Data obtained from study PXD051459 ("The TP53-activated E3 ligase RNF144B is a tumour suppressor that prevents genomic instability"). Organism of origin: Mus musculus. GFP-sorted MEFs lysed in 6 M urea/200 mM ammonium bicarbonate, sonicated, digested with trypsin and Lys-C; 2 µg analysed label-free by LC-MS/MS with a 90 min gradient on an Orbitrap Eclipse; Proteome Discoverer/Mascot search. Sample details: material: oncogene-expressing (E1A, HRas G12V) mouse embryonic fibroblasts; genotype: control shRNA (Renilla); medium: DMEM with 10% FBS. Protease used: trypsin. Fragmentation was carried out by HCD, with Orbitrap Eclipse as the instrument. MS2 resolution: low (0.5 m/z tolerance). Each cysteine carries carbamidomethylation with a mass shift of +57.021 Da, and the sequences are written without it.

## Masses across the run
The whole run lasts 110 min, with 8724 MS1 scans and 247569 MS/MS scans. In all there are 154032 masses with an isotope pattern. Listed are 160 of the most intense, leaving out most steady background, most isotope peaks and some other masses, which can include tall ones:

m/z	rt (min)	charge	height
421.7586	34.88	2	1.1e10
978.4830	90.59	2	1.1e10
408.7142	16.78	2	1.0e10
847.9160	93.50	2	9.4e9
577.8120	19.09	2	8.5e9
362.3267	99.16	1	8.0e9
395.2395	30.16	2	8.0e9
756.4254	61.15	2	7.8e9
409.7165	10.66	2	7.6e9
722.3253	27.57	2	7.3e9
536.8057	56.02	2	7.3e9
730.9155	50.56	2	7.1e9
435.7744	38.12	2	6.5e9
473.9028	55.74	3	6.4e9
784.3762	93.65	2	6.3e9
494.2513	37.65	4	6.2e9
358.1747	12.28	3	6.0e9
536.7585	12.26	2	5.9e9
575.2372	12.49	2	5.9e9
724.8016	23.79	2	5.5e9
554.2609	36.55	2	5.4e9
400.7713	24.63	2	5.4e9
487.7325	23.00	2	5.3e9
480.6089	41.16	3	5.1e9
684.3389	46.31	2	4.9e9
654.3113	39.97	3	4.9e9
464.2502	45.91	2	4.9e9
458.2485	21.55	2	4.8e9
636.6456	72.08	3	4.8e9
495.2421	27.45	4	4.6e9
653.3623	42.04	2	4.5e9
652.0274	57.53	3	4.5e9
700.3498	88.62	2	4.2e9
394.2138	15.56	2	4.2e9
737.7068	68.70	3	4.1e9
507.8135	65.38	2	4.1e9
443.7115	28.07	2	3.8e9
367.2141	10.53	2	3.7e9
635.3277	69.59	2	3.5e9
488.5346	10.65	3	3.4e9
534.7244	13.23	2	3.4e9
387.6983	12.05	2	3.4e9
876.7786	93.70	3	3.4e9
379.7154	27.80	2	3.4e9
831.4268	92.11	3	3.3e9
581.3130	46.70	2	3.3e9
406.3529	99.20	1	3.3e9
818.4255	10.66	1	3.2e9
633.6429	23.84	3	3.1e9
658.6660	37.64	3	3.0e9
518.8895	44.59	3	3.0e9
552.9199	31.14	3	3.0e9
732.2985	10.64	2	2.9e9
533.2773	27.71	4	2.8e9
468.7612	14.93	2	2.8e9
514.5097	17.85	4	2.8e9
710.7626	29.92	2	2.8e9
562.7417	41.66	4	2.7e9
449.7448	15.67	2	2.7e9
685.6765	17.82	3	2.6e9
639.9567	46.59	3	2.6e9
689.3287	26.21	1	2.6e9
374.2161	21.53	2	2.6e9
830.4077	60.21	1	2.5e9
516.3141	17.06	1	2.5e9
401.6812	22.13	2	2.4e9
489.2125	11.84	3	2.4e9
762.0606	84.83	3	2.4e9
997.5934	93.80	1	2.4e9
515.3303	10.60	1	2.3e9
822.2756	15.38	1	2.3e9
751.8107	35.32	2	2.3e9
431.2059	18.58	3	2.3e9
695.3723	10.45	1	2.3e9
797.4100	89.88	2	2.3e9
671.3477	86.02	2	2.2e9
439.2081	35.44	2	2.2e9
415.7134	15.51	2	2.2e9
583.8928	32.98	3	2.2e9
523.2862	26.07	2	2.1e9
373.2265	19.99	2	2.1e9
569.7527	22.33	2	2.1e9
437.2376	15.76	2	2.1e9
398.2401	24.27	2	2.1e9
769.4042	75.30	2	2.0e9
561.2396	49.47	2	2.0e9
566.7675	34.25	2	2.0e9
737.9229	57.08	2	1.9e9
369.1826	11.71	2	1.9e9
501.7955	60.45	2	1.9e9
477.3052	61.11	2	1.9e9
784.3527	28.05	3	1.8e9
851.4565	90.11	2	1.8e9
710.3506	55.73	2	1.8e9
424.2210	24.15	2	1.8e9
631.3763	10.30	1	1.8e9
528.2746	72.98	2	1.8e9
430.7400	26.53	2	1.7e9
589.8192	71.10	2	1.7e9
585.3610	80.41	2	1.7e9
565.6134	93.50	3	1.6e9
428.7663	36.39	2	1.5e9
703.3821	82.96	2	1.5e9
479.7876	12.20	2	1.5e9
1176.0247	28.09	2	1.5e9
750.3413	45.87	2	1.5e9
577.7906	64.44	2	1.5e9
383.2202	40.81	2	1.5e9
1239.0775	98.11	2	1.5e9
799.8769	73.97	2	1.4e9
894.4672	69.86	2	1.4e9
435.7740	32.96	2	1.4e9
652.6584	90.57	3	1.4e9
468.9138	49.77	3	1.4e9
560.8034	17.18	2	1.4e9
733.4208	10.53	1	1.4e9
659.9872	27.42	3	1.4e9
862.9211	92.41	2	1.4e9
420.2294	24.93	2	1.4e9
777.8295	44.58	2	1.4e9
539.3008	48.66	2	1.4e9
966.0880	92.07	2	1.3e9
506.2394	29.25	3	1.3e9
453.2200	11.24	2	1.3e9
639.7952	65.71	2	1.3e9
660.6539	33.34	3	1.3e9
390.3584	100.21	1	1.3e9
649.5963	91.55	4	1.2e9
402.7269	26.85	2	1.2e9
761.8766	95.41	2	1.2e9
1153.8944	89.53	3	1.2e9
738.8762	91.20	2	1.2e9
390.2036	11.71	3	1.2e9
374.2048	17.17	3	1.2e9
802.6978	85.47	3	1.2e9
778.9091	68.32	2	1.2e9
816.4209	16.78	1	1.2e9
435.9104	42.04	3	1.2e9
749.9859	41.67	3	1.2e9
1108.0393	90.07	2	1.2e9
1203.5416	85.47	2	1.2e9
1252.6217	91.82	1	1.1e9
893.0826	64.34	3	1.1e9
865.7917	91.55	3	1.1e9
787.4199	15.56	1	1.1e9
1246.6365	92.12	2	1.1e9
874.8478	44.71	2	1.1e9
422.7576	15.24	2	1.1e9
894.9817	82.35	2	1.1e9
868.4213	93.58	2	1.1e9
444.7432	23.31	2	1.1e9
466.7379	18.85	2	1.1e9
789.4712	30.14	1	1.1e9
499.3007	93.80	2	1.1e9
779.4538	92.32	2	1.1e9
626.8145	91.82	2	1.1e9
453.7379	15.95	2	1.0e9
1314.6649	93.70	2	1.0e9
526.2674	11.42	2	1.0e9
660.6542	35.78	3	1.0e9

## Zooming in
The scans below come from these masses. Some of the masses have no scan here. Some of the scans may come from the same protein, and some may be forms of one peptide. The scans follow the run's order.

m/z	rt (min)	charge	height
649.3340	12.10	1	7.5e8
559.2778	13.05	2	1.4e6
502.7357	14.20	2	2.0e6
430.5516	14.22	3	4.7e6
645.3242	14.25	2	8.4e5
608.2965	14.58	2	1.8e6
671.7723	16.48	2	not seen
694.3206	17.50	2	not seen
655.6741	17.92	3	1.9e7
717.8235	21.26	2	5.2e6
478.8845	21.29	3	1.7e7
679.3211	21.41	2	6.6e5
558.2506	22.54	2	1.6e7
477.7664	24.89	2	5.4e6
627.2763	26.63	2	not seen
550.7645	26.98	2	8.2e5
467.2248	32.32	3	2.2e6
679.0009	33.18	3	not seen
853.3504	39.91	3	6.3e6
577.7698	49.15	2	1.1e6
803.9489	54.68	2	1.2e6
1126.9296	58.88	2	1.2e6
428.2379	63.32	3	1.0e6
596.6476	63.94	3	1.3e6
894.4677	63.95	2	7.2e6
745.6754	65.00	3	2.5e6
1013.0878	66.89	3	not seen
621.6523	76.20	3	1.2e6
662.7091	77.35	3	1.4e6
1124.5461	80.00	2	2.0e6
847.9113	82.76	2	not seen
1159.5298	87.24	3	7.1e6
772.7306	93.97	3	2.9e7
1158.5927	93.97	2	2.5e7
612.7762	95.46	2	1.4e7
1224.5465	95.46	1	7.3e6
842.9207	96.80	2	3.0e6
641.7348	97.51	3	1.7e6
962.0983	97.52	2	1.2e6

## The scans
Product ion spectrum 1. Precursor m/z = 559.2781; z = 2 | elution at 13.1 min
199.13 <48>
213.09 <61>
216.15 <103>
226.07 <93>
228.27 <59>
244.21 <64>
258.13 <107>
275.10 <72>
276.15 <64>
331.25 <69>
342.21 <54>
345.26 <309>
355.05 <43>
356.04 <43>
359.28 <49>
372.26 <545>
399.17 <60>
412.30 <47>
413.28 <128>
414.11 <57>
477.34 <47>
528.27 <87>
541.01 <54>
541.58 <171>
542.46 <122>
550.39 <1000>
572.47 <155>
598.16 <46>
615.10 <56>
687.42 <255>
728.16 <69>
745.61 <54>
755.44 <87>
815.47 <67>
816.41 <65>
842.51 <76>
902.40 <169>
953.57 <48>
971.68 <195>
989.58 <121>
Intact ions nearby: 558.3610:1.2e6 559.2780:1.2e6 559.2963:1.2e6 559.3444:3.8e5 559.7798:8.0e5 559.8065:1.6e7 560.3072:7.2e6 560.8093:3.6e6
Sequence: QSSQDSLPQK
Confidence: 0.99
Protein: Alpha-mannosidase 2 (Man2a1, P27046)
Assigned peaks:
- b2-NH3, 199.13
- b2, 216.15
- y2-NH3, 258.13
- y3, 372.26
- b4-H2O, 413.28
- b5-H2O, 528.27
- p-H2O^2, 550.39
- y5, 572.47
- y6, 687.42
- y8, 902.40
- b9-H2O, 953.57
- b9 or y9-H2O, 971.68
- y9, 989.58

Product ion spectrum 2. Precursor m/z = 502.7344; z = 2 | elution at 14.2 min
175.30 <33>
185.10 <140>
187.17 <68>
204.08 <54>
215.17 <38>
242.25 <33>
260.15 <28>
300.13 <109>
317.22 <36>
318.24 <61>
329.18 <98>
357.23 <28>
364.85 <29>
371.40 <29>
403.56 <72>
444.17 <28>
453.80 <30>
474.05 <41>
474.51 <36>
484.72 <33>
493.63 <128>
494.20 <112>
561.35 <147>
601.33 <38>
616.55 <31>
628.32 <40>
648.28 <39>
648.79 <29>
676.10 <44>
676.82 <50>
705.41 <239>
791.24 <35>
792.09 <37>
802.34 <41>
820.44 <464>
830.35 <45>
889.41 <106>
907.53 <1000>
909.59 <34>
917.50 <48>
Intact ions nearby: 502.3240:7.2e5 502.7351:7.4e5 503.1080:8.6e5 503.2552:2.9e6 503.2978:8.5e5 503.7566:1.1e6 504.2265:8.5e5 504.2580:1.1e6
Sequence: PSDGSSALDR
Confidence: 0.99
Protein: Guanine nucleotide-binding protein-like 3 (Gnl3, Q8CI11)
Assigned peaks:
- b2, 185.10
- b3, 300.13
- a4, 329.18
- b4, 357.23
- b5, 444.17
- p-H2O^2, 493.63
- y5, 561.35
- y6, 648.28
- y7, 705.41
- y8, 820.44
- b9, 830.35
- y9-H2O, 889.41
- y9, 907.53

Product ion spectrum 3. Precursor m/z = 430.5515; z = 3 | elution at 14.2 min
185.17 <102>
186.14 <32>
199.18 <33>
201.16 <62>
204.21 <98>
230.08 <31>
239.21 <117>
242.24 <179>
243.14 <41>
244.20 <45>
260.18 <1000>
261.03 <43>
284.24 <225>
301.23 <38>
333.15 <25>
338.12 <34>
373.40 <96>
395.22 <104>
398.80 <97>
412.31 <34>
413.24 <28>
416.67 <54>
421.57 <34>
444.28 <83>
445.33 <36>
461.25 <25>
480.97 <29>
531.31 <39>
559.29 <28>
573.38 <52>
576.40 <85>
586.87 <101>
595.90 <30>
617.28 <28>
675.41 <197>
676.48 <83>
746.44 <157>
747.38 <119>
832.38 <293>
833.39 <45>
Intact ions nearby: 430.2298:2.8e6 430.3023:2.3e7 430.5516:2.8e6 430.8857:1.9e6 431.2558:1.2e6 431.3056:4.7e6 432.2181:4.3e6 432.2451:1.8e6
Sequence: VETKPCGEELK
Confidence: 0.95
Protein: RNA 3'-terminal phosphate cyclase-like protein (Rcl1, Q9JJT0)
Assigned peaks:
- a2, 201.16
- y2-H2O, 242.24
- y2, 260.18
- y7^2, 416.67
- y8^2, 480.97
- y9^2, 531.31
- y10-H2O^2, 586.87
- y10^2, 595.90
- y7, 832.38
- y7 isotope, 833.39

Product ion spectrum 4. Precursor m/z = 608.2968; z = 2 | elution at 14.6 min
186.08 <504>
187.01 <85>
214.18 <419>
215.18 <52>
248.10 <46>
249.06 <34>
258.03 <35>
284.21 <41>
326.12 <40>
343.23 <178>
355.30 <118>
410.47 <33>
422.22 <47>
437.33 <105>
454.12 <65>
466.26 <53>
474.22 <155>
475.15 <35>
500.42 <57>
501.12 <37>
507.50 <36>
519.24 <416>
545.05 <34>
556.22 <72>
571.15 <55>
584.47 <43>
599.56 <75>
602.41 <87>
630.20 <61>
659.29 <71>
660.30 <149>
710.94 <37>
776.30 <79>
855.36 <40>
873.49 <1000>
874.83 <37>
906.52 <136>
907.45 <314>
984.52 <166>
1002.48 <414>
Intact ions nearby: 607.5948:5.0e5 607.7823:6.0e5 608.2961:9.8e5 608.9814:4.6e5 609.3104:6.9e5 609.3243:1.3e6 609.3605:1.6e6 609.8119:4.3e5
Sequence: NVEPEQPSTSK
Confidence: 0.99
Protein: Cell death regulator Aven (Aven, Q9D9K3)
Assigned peaks:
- a2, 186.08
- b2, 214.18
- b3-NH3, 326.12
- b3, 343.23
- y8^2, 437.33
- y5, 519.24
- y8-H2O, 855.36
- y8, 873.49
- y9-H2O, 984.52
- y9, 1002.48

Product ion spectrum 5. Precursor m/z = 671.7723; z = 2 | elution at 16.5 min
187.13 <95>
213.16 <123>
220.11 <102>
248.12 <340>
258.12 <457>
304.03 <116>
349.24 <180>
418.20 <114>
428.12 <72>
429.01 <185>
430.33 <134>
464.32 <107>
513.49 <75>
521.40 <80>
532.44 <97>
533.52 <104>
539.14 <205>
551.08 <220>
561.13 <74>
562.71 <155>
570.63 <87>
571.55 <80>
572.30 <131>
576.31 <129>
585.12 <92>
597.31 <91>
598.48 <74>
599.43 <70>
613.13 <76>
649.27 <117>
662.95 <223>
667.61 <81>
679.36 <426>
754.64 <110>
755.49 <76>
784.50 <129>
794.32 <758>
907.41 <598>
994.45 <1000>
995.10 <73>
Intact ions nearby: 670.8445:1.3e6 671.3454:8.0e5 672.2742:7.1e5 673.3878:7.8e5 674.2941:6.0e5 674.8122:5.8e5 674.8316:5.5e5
Sequence: SCTSLDQSCER
Confidence: 0.99
Protein: Urokinase plasminogen activator surface receptor (Plaur, P35456)
Assigned peaks:
- a2, 220.11
- b2, 248.12
- y2, 304.03
- b3, 349.24
- b4-H2O, 418.20
- y3, 464.32
- y4, 551.08
- p-H2O^2, 662.95
- y5, 679.36
- y6, 794.32
- y7, 907.41
- y8, 994.45

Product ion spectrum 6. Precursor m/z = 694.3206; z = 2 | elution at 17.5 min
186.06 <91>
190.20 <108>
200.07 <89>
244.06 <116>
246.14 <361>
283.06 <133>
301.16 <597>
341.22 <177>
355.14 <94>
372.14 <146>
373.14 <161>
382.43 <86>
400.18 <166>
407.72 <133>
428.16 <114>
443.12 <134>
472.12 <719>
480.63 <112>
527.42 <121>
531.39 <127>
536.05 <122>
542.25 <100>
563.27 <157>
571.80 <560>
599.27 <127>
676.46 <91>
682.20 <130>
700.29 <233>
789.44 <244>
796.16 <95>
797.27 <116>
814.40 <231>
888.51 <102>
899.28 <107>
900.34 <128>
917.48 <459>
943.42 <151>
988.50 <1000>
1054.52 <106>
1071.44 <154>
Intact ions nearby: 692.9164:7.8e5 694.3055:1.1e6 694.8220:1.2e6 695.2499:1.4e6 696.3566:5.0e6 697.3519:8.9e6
Sequence: DGQVAQEETGPEK
Confidence: 0.99
Protein: Cell death regulator Aven (Aven, Q9D9K3)
Assigned peaks:
- b3-H2O, 283.06
- b3, 301.16
- y3-H2O, 355.14
- a4, 372.14
- y3, 373.14
- b4, 400.18
- y5, 531.39
- b6, 599.27
- y7, 789.44
- y8, 917.48
- y9, 988.50

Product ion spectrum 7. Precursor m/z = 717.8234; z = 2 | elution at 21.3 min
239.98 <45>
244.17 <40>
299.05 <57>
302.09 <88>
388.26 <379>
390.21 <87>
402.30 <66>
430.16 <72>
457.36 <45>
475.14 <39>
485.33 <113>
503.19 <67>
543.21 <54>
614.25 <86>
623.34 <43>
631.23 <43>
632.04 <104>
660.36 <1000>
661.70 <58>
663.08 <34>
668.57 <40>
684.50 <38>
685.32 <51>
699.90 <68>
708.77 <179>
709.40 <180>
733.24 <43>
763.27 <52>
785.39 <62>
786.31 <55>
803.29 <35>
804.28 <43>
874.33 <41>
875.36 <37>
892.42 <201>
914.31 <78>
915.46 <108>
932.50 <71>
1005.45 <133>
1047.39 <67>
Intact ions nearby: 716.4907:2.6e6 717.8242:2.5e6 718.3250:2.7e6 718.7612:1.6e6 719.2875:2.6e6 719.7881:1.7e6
Sequence: DGCGLETAAGN(+0.98)GRR
Confidence: 0.99
Protein: Prefoldin subunit 3 (Vbp1, P61759)
Assigned peaks:
- y3, 388.26
- b4, 390.21
- y8^2, 402.30
- a5, 475.14
- b5-H2O or y4-H2O, 485.33
- b6-H2O, 614.25
- y6, 631.23
- y12^2 or b6, 632.04
- y13^2, 660.36
- y7-NH3, 685.32
- p-H2O^2, 708.77
- b7, 733.24
- y8-H2O, 785.39
- y8, 803.29
- b8, 804.28
- y9-NH3, 915.46
- b11, 1047.39

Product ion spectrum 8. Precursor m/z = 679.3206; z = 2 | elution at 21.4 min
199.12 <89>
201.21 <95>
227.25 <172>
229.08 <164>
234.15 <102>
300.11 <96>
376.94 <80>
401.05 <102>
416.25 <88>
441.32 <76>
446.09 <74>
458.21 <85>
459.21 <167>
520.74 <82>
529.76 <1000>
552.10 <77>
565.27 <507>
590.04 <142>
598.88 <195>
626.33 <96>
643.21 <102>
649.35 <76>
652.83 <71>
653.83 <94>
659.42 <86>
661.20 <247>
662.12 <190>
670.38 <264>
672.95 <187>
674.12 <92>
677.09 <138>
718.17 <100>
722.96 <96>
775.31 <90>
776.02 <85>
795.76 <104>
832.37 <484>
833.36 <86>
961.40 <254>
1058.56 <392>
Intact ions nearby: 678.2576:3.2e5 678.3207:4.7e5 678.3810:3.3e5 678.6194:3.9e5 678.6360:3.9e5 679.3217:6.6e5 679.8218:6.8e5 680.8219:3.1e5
Sequence: LDAPEGGGGTSPSGR
Confidence: 0.99
Protein: Protocadherin 7 (Pcdh7, A0A0A6YY83)
Assigned peaks:
- a2, 201.21
- b2, 229.08
- b3, 300.11
- y4, 416.25
- y12^2, 529.76
- b6-H2O or y13^2, 565.27
- y7, 661.20
- p-H2O^2, 670.38
- y8, 718.17
- y9, 775.31
- y10, 832.37
- y10 isotope, 833.36
- y11, 961.40
- y12, 1058.56

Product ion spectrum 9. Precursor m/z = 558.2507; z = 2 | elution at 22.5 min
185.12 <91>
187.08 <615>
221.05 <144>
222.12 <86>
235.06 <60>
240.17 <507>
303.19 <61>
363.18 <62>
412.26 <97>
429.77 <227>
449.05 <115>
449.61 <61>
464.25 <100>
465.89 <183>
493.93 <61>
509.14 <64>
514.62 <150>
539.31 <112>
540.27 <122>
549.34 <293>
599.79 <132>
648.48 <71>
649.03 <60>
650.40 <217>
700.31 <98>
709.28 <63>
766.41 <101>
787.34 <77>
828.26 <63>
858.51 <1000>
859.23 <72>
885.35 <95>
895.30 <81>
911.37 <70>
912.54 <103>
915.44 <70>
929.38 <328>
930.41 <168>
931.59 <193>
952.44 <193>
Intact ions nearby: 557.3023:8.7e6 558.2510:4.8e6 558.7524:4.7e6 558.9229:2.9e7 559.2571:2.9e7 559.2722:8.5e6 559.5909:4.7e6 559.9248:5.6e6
Sequence: YGMNPHQTPA
Confidence: 0.99
Protein: Bifunctional purine biosynthesis protein ATIC (Atic, Q9CWJ9)
Assigned peaks:
- y2, 187.08
- b2, 221.05
- b4-NH3, 449.05
- p-H2O^2, 549.34
- y6, 650.40
- b6, 700.31
- b7, 828.26
- y8, 895.30
- b8-H2O, 911.37
- b8, 929.38
- b8 isotope, 930.41
- y9, 952.44

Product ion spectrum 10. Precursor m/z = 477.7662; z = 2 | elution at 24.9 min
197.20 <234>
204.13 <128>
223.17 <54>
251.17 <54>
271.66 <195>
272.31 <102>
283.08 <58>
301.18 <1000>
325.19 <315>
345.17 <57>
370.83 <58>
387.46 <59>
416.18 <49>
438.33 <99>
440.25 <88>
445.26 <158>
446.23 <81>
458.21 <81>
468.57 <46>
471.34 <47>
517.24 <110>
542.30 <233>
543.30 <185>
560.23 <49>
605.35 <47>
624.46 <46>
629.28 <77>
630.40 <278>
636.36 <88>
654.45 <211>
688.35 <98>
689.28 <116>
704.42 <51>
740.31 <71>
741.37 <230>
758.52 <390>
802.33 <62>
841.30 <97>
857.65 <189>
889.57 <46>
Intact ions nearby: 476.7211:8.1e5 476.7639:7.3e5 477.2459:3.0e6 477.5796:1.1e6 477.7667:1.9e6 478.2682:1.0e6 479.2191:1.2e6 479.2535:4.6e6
Sequence: PVQLTDPGK
Confidence: 0.99
Protein: RNA 3'-terminal phosphate cyclase-like protein (Rcl1, Q9JJT0)
Assigned peaks:
- b2, 197.20
- y2, 204.13
- y3, 301.18
- b3, 325.19
- y7-H2O^2, 370.83
- y4, 416.18
- b4, 438.33
- y5, 517.24
- y6, 630.40
- b6-H2O, 636.36
- b6, 654.45
- y7-H2O, 740.31
- y7-NH3, 741.37
- y7, 758.52
- y8, 857.65

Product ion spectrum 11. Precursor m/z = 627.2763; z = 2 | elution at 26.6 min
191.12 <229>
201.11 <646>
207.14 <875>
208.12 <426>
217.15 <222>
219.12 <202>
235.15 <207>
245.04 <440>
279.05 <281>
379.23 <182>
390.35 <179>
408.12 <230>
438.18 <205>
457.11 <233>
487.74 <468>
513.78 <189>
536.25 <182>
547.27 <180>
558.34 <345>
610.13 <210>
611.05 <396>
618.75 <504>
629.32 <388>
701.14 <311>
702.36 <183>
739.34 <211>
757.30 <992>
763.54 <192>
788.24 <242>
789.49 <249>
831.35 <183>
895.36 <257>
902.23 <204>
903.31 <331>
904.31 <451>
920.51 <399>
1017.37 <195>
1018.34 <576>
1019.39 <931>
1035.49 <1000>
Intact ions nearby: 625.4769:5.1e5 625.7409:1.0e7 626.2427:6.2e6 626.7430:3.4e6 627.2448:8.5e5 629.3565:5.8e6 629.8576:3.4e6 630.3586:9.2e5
Sequence: AFTHTAQYDEA
Confidence: 0.99
Protein: Bifunctional purine biosynthesis protein ATIC (Atic, Q9CWJ9)
Assigned peaks:
- a2, 191.12
- b2-H2O, 201.11
- y2 or b2, 219.12
- b7^2, 379.23
- b4, 457.11
- b5, 558.34
- b6, 629.32
- b7-H2O, 739.34
- b7, 757.30
- b8, 920.51
- y9-H2O or b9-H2O, 1017.37
- y9, 1035.49

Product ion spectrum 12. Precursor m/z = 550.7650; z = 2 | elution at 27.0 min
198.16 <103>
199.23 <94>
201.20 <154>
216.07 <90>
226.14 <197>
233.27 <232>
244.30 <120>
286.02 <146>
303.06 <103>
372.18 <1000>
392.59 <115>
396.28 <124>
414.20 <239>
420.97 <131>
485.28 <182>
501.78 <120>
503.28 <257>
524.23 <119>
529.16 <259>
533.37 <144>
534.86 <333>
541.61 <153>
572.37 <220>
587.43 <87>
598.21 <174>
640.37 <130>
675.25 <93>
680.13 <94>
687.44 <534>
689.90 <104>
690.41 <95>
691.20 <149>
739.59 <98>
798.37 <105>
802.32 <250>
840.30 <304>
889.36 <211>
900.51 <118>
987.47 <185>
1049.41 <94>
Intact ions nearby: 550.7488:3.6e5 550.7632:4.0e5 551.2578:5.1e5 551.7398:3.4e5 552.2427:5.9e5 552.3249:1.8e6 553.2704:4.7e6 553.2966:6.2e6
Against scan 1, this peptide measures about 17.03 Da lighter. Recurring here: that scan's y3, y5 and y6.
Sequence: (-17.03)-QSSQDSLPQK
Confidence: 0.99
Protein: Alpha-mannosidase 2 (Man2a1, P27046)
Assigned peaks:
- b3, 286.02
- y3, 372.18
- b4-H2O, 396.28
- b4, 414.20
- y4, 485.28
- b5, 529.16
- p-H2O^2, 541.61
- y5, 572.37
- b6-H2O, 598.21
- y6, 687.44
- y7-NH3 or a8, 798.37

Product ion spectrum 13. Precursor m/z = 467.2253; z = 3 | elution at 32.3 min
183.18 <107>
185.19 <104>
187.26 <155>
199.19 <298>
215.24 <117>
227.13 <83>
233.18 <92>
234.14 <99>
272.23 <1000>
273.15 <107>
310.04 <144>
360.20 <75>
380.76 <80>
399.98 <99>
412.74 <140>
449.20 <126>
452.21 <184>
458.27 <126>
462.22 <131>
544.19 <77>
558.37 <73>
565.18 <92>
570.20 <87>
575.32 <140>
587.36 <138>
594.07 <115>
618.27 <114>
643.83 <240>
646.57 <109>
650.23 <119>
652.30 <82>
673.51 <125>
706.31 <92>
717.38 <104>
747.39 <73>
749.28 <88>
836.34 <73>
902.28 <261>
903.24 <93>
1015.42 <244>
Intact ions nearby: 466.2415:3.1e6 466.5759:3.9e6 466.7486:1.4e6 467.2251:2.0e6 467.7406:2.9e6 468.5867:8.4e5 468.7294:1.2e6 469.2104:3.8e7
Sequence: IIGDHFSDQDPR
Confidence: 0.90
Protein: Integrator complex subunit 4 (Ints4, Q8CIM8)
Assigned peaks:
- a2, 199.19
- b2, 227.13
- y2, 272.23
- b10^2, 565.18
- y10^2, 587.36
- y11^2, 643.83
- y6, 717.38

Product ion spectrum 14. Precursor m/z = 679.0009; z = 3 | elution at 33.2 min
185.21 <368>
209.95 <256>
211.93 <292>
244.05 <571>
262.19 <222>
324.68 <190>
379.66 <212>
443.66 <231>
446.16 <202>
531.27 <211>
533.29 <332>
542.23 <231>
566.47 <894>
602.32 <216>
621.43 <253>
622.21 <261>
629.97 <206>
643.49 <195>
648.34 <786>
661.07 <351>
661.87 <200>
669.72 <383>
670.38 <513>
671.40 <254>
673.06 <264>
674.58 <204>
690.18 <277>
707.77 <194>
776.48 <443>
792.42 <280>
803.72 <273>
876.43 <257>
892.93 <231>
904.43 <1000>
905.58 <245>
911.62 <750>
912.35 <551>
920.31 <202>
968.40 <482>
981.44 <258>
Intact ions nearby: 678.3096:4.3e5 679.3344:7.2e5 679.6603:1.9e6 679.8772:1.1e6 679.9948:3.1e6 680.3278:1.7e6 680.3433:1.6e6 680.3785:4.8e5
Sequence: RTSSTDQQPNQSNFSLPK
Confidence: 0.90
Protein: Rab11 family-interacting protein 1 (Rab11fip1, Q9D620)
Assigned peaks:
- y2, 244.05
- b6^2, 324.68
- b5, 533.29
- y10^2, 566.47
- y11-H2O^2, 621.43
- b11^2, 622.21
- b6, 648.34
- p-H2O^3, 673.06
- b7, 776.48
- y7, 792.42
- a8, 876.43
- b8, 904.43
- b8 isotope, 905.58

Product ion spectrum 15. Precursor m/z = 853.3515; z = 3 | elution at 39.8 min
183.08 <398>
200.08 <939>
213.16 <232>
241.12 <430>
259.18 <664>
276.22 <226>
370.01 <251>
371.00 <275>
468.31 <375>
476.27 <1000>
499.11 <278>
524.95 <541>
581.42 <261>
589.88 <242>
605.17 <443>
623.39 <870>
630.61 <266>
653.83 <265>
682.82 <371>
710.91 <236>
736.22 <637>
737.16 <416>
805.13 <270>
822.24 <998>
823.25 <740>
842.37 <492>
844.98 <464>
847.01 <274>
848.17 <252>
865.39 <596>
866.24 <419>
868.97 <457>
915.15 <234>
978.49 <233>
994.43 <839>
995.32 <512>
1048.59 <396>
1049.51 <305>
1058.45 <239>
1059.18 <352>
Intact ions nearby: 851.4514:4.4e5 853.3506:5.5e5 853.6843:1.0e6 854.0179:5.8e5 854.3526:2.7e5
Sequence: AQLENHEPEEEEEEEMEAEEK
Confidence: 0.99
Protein: RNA polymerase II-associated factor 1 homolog (Paf1, Q8K2T8)
Assigned peaks:
- b2, 200.08
- y2, 276.22
- y4, 476.27
- b9^2, 524.95
- y5, 605.17
- b11^2, 653.83
- y6, 736.22
- b7, 822.24
- y7, 865.39
- y7 isotope, 866.24
- y14^2, 868.97
- y8, 994.43
- y8 isotope, 995.32
- b9, 1048.59
- b9 isotope, 1049.51
- y17^2, 1059.18

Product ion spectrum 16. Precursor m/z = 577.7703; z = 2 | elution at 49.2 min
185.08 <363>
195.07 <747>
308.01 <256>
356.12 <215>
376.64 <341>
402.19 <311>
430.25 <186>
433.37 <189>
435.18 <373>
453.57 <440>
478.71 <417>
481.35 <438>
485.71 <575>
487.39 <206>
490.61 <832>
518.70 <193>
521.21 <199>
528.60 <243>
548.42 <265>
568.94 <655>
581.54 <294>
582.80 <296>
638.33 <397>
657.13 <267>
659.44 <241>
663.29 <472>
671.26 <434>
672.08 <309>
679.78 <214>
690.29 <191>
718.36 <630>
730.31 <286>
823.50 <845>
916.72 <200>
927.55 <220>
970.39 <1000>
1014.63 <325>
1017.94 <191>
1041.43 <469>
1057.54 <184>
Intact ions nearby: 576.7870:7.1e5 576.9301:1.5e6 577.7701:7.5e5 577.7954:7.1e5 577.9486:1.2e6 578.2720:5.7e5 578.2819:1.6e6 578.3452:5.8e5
Sequence: LAFCDICQK
Confidence: 0.98
Protein: RAF proto-oncogene serine/threonine-protein kinase (Raf1, Q99N57)
Assigned peaks:
- b2, 185.08
- y3, 435.18
- y7^2, 485.71
- y8^2, 521.21
- y4, 548.42
- p-H2O^2, 568.94
- y5, 663.29
- y6, 823.50
- y7, 970.39
- y8, 1041.43

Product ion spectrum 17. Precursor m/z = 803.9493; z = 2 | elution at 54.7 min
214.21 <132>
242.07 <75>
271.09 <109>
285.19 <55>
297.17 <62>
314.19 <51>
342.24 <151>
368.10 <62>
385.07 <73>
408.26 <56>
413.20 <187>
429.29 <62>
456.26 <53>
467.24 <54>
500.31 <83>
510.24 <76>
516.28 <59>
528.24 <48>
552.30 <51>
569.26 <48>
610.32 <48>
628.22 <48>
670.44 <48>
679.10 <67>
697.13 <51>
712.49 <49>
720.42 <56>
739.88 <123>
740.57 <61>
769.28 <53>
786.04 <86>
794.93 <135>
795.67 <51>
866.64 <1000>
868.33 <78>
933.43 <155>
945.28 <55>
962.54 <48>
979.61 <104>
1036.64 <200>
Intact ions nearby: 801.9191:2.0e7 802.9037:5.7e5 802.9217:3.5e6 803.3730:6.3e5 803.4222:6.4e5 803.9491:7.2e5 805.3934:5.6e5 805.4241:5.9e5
Sequence: AAAAGAASGLPGPVAQGLK
Confidence: 0.99
Protein: Importin-9 (Ipo9, Q91YE6)
Assigned peaks:
- b3, 214.21
- b4, 285.19
- a5, 314.19
- b5, 342.24
- b6, 413.20
- a7, 456.26
- b7-NH3, 467.24
- y5, 516.28
- b9-H2O, 610.32
- b9, 628.22
- y7, 712.49
- p-H2O^2, 794.93
- y9, 866.64
- y10-NH3, 962.54
- y10, 979.61
- y11, 1036.64

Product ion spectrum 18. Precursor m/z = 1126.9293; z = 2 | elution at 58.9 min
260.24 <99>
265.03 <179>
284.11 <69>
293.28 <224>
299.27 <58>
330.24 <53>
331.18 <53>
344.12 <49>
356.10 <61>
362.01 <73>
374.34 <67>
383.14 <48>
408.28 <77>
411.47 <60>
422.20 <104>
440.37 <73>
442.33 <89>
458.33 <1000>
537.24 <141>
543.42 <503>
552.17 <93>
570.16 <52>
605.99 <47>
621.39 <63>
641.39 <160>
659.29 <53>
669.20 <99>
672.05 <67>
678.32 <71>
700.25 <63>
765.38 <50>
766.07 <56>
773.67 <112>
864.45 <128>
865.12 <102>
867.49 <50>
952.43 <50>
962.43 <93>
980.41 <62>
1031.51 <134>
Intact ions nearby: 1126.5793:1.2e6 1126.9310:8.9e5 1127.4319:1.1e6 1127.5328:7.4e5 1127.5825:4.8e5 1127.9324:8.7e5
Sequence: YEEDYYEDDEEDDPDALK
Confidence: 0.99
Protein: Importin-9 (Ipo9, Q91YE6)
Assigned peaks:
- y2, 260.24
- a2, 265.03
- b2, 293.28
- y3, 331.18
- b3, 422.20
- b4, 537.24
- y5, 543.42
- y6-NH3, 641.39
- b5, 700.25
- y9, 1031.51

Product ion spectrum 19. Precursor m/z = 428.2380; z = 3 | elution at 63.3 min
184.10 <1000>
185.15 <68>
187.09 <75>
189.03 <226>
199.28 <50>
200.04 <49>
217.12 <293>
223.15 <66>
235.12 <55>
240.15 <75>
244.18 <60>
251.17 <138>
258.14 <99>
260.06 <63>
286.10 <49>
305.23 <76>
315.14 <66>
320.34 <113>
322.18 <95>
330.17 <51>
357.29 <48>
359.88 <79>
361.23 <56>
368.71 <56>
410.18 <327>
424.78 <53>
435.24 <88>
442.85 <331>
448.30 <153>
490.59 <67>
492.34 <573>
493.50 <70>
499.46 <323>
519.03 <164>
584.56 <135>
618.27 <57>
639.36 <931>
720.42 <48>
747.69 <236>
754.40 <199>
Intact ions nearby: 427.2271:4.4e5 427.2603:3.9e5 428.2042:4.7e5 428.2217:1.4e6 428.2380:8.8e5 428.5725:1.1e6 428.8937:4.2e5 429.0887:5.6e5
Sequence: DGLLHEVASTLK
Confidence: 0.99
Protein: Rho guanine nucleotide exchange factor 5 (Arhgef5, E9Q7D5)
Assigned peaks:
- a3, 258.14
- b3, 286.10
- y3, 361.23
- y8^2, 442.85
- y4, 448.30
- y9^2, 499.46
- y11^2, 584.56
- y6, 618.27
- y7, 747.69

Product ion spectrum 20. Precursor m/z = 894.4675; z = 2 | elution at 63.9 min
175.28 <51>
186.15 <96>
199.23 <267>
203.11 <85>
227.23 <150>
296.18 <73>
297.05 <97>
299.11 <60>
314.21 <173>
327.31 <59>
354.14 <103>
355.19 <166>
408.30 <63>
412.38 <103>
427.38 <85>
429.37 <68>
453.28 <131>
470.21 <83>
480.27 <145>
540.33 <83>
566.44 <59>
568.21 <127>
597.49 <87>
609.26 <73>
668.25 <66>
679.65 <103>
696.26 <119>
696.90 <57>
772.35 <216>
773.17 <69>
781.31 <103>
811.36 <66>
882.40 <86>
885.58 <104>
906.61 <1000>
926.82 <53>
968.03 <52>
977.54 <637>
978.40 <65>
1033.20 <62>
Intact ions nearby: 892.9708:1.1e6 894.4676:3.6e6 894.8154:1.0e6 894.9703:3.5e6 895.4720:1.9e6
Sequence: IIQGQGVDAPLSETGFR
Confidence: 0.99
Protein: Fructose-2,6-bisphosphatase TIGAR (Tigar, Q8BZA9)
Assigned peaks:
- y1, 175.28
- a2, 199.23
- b2, 227.23
- a3, 327.31
- b3, 355.19
- b4, 412.38
- y4, 480.27
- b5, 540.33
- b6, 597.49
- y5, 609.26
- a7, 668.25
- y6, 696.26
- y15-H2O^2, 772.35
- y15^2, 781.31
- b8, 811.36
- b9, 882.40
- p-H2O^2, 885.58
- y8, 906.61
- y9, 977.54
- y9 isotope, 978.40

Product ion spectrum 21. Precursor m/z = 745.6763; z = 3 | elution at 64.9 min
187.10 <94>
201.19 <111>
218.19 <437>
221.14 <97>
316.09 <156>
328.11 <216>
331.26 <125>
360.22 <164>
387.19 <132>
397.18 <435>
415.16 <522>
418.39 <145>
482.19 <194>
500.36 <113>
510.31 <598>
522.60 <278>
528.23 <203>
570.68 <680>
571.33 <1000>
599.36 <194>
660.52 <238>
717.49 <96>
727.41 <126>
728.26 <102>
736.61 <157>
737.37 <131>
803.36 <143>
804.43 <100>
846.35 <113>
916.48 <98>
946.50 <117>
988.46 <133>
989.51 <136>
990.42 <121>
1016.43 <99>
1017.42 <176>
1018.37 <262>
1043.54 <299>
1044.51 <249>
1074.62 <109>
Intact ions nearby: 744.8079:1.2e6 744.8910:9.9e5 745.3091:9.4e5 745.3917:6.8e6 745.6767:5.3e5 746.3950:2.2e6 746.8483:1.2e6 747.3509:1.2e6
Sequence: AAGEECPMFTPPGGETVEQVK at M+1
Confidence: 0.70
Protein: Fructose-2,6-bisphosphatase TIGAR (Tigar, Q8BZA9), if the peptide is right
Assigned peaks:
- y10^2, 522.60
- y11^2, 570.68
- b8, 846.35
- y9, 946.50
- y18^2, 1018.37
- y10, 1043.54

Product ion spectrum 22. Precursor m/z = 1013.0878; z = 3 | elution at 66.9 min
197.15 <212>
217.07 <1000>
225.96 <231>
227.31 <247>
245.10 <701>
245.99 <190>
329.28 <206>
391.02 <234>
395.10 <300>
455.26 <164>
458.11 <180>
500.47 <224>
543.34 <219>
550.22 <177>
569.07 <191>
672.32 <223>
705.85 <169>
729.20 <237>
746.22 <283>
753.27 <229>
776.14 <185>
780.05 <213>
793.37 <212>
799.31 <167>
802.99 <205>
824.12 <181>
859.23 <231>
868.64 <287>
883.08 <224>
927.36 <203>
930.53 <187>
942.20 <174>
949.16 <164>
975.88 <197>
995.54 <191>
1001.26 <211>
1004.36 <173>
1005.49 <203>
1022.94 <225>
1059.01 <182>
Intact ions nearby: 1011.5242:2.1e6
Sequence: MLMFECHPQVCPAGEYCQNQCFTK at M+2
Confidence: 0.30
Protein: Histone-lysine N-methyltransferase NSD2 (Nsd2, Q8BVE8), if the peptide is right
Assigned peaks:
- a2, 217.07
- b2, 245.10
- y3, 395.10
- y8^2, 543.34
- y12^2, 753.27
- b16^2, 975.88
- y16^2, 995.54

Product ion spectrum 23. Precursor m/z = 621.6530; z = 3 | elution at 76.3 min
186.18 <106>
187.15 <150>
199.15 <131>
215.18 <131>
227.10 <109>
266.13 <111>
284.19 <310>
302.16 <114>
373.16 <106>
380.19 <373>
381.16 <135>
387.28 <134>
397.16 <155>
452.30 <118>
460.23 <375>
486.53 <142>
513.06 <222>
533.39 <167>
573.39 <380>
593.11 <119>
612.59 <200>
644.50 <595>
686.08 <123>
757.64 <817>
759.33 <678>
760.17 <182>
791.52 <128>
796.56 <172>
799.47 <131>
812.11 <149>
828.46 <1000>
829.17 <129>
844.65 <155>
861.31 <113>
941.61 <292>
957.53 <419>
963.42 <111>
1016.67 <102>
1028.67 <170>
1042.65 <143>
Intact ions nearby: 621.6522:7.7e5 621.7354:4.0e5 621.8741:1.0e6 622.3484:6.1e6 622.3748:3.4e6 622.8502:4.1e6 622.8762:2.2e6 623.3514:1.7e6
Sequence: VRDVSELTGFPEMLGGR
Confidence: 0.99
Protein: Bifunctional purine biosynthesis protein ATIC (Atic, Q9CWJ9)
Assigned peaks:
- b3^2, 186.18
- y2-NH3, 215.18
- y7^2, 380.19
- b4-H2O, 452.30
- y5, 533.39
- y7, 759.33
- y7 isotope, 760.17
- b7, 799.47
- b9, 957.53
- y9, 963.42

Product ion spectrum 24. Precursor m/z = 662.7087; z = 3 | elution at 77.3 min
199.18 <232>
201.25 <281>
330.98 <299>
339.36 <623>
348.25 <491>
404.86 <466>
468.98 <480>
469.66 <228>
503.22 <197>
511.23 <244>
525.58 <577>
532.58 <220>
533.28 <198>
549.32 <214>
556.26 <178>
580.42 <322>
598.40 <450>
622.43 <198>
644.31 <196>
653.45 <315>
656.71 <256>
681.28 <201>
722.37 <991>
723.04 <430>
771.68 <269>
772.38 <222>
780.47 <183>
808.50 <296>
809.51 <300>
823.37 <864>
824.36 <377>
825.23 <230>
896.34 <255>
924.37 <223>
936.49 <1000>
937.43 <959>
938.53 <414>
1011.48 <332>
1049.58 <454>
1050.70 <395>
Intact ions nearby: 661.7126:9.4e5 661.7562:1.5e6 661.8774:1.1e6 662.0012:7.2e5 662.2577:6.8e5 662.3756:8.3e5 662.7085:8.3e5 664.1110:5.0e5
Sequence: RQPESPLQLLTPTYITK at M+1
Confidence: 0.90
Protein: Sentrin-specific protease 8 (Senp8, Q9D2Z4)
Assigned peaks:
- b6^2, 348.25
- b7^2, 404.86
- y8^2 or b8^2, 468.98
- b4, 511.23
- y9^2 or b9^2, 525.58
- b5, 598.40
- p-H2O^3, 656.71
- b12^2, 681.28
- y6, 722.37
- a7, 780.47
- b7, 808.50
- y7, 823.37
- y7 isotope, 824.36
- y8 or b8, 936.49
- y9 or b9, 1049.58

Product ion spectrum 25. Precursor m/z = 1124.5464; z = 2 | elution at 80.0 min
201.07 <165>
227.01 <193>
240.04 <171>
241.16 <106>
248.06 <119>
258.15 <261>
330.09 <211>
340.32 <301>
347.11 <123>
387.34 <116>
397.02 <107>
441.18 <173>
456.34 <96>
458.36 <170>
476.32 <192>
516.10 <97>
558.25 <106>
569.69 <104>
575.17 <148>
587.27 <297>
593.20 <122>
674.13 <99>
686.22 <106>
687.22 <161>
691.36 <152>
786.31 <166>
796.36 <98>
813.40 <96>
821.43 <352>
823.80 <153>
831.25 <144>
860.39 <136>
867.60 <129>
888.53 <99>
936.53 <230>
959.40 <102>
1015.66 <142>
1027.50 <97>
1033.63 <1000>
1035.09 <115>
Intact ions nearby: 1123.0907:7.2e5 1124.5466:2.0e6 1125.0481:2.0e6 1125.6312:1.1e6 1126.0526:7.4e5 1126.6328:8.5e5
Sequence: AEEQEPELTSTPN(+0.98)FVVEVTK
Confidence: 0.98
Protein: a variant or close relative of Complement component 1 Q subcomponent-binding protein, mitochondrial (C1qbp, O35658)
Assigned peaks:
- b2, 201.07
- y2, 248.06
- b3, 330.09
- y3, 347.11
- b4-NH3, 441.18
- b4 or y4-H2O, 458.36
- y4, 476.32
- y5-NH3, 558.25
- y5, 575.17
- b5, 587.27
- b7-NH3, 796.36
- b7, 813.40
- y7, 821.43
- y8, 936.53
- y18-H2O^2 or y9-H2O, 1015.66
- b9, 1027.50
- y9, 1033.63

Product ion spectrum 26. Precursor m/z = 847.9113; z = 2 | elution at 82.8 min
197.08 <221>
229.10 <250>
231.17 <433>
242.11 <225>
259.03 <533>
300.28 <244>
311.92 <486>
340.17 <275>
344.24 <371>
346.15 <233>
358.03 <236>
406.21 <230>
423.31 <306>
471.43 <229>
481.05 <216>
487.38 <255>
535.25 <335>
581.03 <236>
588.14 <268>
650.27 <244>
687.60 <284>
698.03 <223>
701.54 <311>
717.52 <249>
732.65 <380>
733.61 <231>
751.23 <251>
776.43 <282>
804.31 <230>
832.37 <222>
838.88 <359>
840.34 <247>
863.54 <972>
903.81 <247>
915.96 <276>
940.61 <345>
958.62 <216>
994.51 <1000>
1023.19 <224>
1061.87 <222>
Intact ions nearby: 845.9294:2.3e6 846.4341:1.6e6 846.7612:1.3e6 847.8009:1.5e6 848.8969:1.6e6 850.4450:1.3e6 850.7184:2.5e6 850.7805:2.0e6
Sequence: EEVTELMSQIETSAK
Confidence: 0.99
Protein: GRIP and coiled-coil domain-containing protein 2 (Gcc2, Q8CHG3)
Assigned peaks:
- a2, 231.17
- b2, 259.03
- b3-H2O, 340.17
- b3, 358.03
- y4, 406.21
- y5, 535.25
- b5, 588.14
- b6, 701.54
- y7, 776.43
- b7, 832.37
- p-H2O^2, 838.88
- y8, 863.54
- y9, 994.51

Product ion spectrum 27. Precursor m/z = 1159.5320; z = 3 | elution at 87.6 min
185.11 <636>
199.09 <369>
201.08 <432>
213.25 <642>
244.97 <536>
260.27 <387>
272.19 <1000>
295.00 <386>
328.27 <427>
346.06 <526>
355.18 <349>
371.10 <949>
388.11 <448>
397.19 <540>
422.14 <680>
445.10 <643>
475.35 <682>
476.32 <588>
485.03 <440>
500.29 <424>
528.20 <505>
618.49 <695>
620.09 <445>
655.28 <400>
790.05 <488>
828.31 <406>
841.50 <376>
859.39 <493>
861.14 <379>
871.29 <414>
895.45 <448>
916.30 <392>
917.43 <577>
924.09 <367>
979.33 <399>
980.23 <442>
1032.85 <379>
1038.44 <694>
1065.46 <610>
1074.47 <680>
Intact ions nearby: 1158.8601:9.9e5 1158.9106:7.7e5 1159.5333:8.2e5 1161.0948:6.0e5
Sequence: no reliable match

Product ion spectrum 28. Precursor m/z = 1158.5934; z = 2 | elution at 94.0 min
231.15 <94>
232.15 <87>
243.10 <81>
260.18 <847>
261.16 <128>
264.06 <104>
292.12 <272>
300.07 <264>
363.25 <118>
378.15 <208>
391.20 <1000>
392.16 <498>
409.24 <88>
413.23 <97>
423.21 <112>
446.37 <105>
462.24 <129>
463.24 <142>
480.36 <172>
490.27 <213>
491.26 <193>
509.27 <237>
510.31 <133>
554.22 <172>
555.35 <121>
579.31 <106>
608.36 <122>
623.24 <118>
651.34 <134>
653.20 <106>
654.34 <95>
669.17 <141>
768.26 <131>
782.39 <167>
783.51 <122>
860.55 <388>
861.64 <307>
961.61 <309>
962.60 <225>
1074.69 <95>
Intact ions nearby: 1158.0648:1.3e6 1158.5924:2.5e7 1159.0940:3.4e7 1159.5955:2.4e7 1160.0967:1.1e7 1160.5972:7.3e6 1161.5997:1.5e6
Sequence: VCMVYDLYPTLTPLAVAYAR
Confidence: 0.99
Protein: Bifunctional purine biosynthesis protein ATIC (Atic, Q9CWJ9)
Assigned peaks:
- b2, 260.18
- a3, 363.25
- b3, 391.20
- y3, 409.24
- a4 or y4-H2O, 462.24
- y4-NH3, 463.24
- y4, 480.36
- b4, 490.27
- y5, 579.31
- b5, 653.20
- b6, 768.26
- y8, 860.55
- y9, 961.61
- y9 isotope, 962.60
- y10, 1074.69

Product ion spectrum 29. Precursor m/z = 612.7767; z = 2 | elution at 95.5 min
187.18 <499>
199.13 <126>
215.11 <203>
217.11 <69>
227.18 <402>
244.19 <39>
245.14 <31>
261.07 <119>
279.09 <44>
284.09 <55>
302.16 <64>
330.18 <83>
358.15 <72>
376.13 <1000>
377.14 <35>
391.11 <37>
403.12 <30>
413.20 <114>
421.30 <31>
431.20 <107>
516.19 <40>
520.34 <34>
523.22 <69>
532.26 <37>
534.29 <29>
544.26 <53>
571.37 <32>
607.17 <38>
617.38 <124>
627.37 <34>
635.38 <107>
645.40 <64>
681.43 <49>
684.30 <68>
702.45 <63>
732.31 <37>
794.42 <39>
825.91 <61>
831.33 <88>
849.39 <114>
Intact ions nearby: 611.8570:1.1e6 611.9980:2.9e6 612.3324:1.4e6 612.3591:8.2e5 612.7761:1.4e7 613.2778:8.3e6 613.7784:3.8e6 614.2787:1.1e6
Sequence: DVSELTGFPEM
Confidence: 0.99
Protein: Bifunctional purine biosynthesis protein ATIC (Atic, Q9CWJ9)
Assigned peaks:
- a2, 187.18
- b2, 215.11
- y2-H2O, 261.07
- y2, 279.09
- b3-H2O, 284.09
- b3, 302.16
- y3-H2O, 358.15
- y3, 376.13
- y3 isotope, 377.14
- a4, 403.12
- b4-H2O, 413.20
- b4, 431.20
- y4, 523.22
- b5, 544.26
- a6, 617.38
- b6-H2O, 627.37
- b6, 645.40
- y6, 681.43
- b7-H2O, 684.30
- b7, 702.45
- y7, 794.42
- b8-H2O, 831.33
- b8, 849.39

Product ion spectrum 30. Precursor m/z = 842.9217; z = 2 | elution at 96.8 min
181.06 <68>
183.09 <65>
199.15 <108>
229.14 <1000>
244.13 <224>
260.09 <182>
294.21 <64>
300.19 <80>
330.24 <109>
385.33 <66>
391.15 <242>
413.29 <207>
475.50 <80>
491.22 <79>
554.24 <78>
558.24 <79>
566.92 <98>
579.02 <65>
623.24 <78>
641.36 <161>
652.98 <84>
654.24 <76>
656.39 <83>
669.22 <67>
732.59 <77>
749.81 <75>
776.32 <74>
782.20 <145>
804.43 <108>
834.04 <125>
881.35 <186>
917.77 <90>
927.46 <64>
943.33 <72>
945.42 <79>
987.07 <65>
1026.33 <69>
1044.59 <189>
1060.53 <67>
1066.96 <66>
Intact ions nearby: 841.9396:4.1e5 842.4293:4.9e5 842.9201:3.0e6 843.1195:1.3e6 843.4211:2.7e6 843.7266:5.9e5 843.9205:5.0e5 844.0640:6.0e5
Compared with scan 28, this peptide measures about 631.34 Da lighter. Shared peaks include scan 28's b2 and b3. Moved by the same mass: scan 28's y8 to 229.14 (y2 here), y9 to 330.24 (y3 here).
Sequence: VCMVYDLYPTLTPL
Confidence: 0.99
Protein: Bifunctional purine biosynthesis protein ATIC (Atic, Q9CWJ9)
Assigned peaks:
- y2, 229.14
- b2, 260.09
- y3, 330.24
- b3, 391.15
- y6, 641.36
- y7, 804.43
- p-H2O^2, 834.04
- b7, 881.35
- b8-H2O, 1026.33
- b8, 1044.59

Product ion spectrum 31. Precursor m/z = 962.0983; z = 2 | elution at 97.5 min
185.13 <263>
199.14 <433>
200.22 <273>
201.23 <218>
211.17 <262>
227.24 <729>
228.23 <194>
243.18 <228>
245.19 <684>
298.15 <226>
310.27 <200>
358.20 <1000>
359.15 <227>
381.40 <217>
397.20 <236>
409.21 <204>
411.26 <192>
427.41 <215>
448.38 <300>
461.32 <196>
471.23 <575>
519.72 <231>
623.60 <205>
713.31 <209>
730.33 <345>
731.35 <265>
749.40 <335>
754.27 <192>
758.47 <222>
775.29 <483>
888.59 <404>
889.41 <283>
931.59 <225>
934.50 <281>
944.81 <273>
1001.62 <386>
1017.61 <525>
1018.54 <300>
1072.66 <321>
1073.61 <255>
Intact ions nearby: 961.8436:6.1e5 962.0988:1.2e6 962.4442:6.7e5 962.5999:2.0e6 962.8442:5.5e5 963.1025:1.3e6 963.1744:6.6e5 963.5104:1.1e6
Sequence: ILLSPLVVASSLGLVSLGGK
Confidence: 0.55
Protein: Serpin H1 (Serpinh1, P19324), if the peptide is right
Assigned peaks:
- a2, 199.14
- b2, 227.24
- y3-H2O, 243.18
- b4-H2O, 409.21
- b4, 427.41
- y5, 461.32
- y8-NH3, 713.31
- y8, 730.33
- y16^2, 749.40
- b9-H2O, 888.59
- b9-H2O isotope, 889.41
- y11, 1017.61
- y11 isotope, 1018.54

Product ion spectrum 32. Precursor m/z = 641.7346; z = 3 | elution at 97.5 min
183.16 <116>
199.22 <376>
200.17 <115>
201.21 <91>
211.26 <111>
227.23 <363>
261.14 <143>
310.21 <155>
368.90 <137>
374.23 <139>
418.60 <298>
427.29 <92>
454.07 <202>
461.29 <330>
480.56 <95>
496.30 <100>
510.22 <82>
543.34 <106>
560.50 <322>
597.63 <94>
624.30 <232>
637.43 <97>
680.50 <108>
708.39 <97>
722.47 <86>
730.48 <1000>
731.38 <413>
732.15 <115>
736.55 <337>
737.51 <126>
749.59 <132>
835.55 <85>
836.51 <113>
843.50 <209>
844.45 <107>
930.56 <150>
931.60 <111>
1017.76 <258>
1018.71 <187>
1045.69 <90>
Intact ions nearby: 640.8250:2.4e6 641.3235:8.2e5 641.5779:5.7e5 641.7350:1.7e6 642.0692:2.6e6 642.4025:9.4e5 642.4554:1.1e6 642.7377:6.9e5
Sequence: ILLSPLVVASSLGLVSLGGK
Confidence: 0.99
Protein: Serpin H1 (Serpinh1, P19324)
Assigned peaks:
- a2, 199.22
- b2, 227.23
- y3, 261.14
- b7^2, 368.90
- y4, 374.23
- b4, 427.29
- y5, 461.29
- y6-NH3, 543.34
- y6, 560.50
- b12^2, 597.63
- b6, 637.43
- y8, 730.48
- y8 isotope, 731.38
- b7, 736.55
- b7 isotope, 737.51
- b8, 835.55
- y9, 843.50
- y9 isotope, 844.45
- y10, 930.56
- y10 isotope, 931.60
- y11, 1017.76
- y11 isotope, 1018.71

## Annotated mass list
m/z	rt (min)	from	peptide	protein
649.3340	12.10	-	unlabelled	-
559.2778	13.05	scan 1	QSSQDSLPQK	Man2a1
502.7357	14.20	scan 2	PSDGSSALDR	Gnl3
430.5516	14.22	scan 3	VETKPCGEELK	Rcl1
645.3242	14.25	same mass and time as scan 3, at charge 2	VETKPCGEELK	Rcl1
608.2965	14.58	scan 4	NVEPEQPSTSK	Aven
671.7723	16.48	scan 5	SCTSLDQSCER	Plaur
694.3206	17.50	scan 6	DGQVAQEETGPEK	Aven
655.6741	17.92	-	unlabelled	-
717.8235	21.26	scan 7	DGCGLETAAGN(+0.98)GRR	Vbp1
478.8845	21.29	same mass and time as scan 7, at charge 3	DGCGLETAAGN(+0.98)GRR	Vbp1
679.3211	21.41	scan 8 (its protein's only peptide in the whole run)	LDAPEGGGGTSPSGR	Pcdh7 (rests on one peptide)
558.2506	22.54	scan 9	YGMNPHQTPA	Atic
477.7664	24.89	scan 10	PVQLTDPGK	Rcl1
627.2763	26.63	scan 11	AFTHTAQYDEA	Atic
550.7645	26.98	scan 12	(-17.03)-QSSQDSLPQK	Man2a1
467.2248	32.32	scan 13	IIGDHFSDQDPR	Ints4
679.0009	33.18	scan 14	RTSSTDQQPNQSNFSLPK	Rab11fip1
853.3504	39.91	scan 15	AQLENHEPEEEEEEEMEAEEK	Paf1
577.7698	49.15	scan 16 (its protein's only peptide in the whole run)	LAFCDICQK	Raf1 (rests on one peptide)
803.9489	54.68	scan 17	AAAAGAASGLPGPVAQGLK	Ipo9
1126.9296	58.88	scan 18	YEEDYYEDDEEDDPDALK	Ipo9
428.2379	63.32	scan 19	DGLLHEVASTLK	Arhgef5
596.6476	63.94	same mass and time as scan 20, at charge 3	IIQGQGVDAPLSETGFR	Tigar
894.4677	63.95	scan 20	IIQGQGVDAPLSETGFR	Tigar
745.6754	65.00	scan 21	AAGEECPMFTPPGGETVEQVK at M+1 (uncertain)	Tigar, if the peptide is right
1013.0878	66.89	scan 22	MLMFECHPQVCPAGEYCQNQCFTK at M+2 (only a guess)	Nsd2, if the peptide is right
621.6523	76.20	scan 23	VRDVSELTGFPEMLGGR	Atic
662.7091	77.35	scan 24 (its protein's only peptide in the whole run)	RQPESPLQLLTPTYITK at M+1	Senp8 (rests on one peptide)
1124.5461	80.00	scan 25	AEEQEPELTSTPN(+0.98)FVVEVTK	a variant or close relative of C1qbp
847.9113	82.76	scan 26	EEVTELMSQIETSAK	Gcc2
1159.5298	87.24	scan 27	unlabelled	-
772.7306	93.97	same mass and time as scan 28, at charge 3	VCMVYDLYPTLTPLAVAYAR	Atic
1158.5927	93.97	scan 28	VCMVYDLYPTLTPLAVAYAR	Atic
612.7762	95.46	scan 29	DVSELTGFPEM	Atic
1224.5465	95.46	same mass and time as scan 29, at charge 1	DVSELTGFPEM	Atic
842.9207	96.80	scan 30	VCMVYDLYPTLTPL	Atic
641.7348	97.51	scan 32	ILLSPLVVASSLGLVSLGGK	Serpinh1
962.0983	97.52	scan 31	ILLSPLVVASSLGLVSLGGK (uncertain)	Serpinh1, if the peptide is right

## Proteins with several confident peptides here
- Scans 3 and 10: 2 peptides of RNA 3'-terminal phosphate cyclase-like protein (Rcl1, Q9JJT0). These scans cover residues 179-187 and 341-351 of its 373 residues.
- Scans 4 and 6: 2 peptides of Cell death regulator Aven (Aven, Q9D9K3). These scans cover residues 296-308 and 316-326 of its 342 residues.
- Scans 9, 11, 23, 28, 29 and 30: 6 peptides of Bifunctional purine biosynthesis protein ATIC (Atic, Q9CWJ9). These scans cover residues 48-64, 178-188, 208-217 and 286-305 of its 592 residues.
- Scans 17 and 18: 2 peptides of Importin-9 (Ipo9, Q91YE6). These scans cover residues 4-22 and 979-996 of its 1041 residues.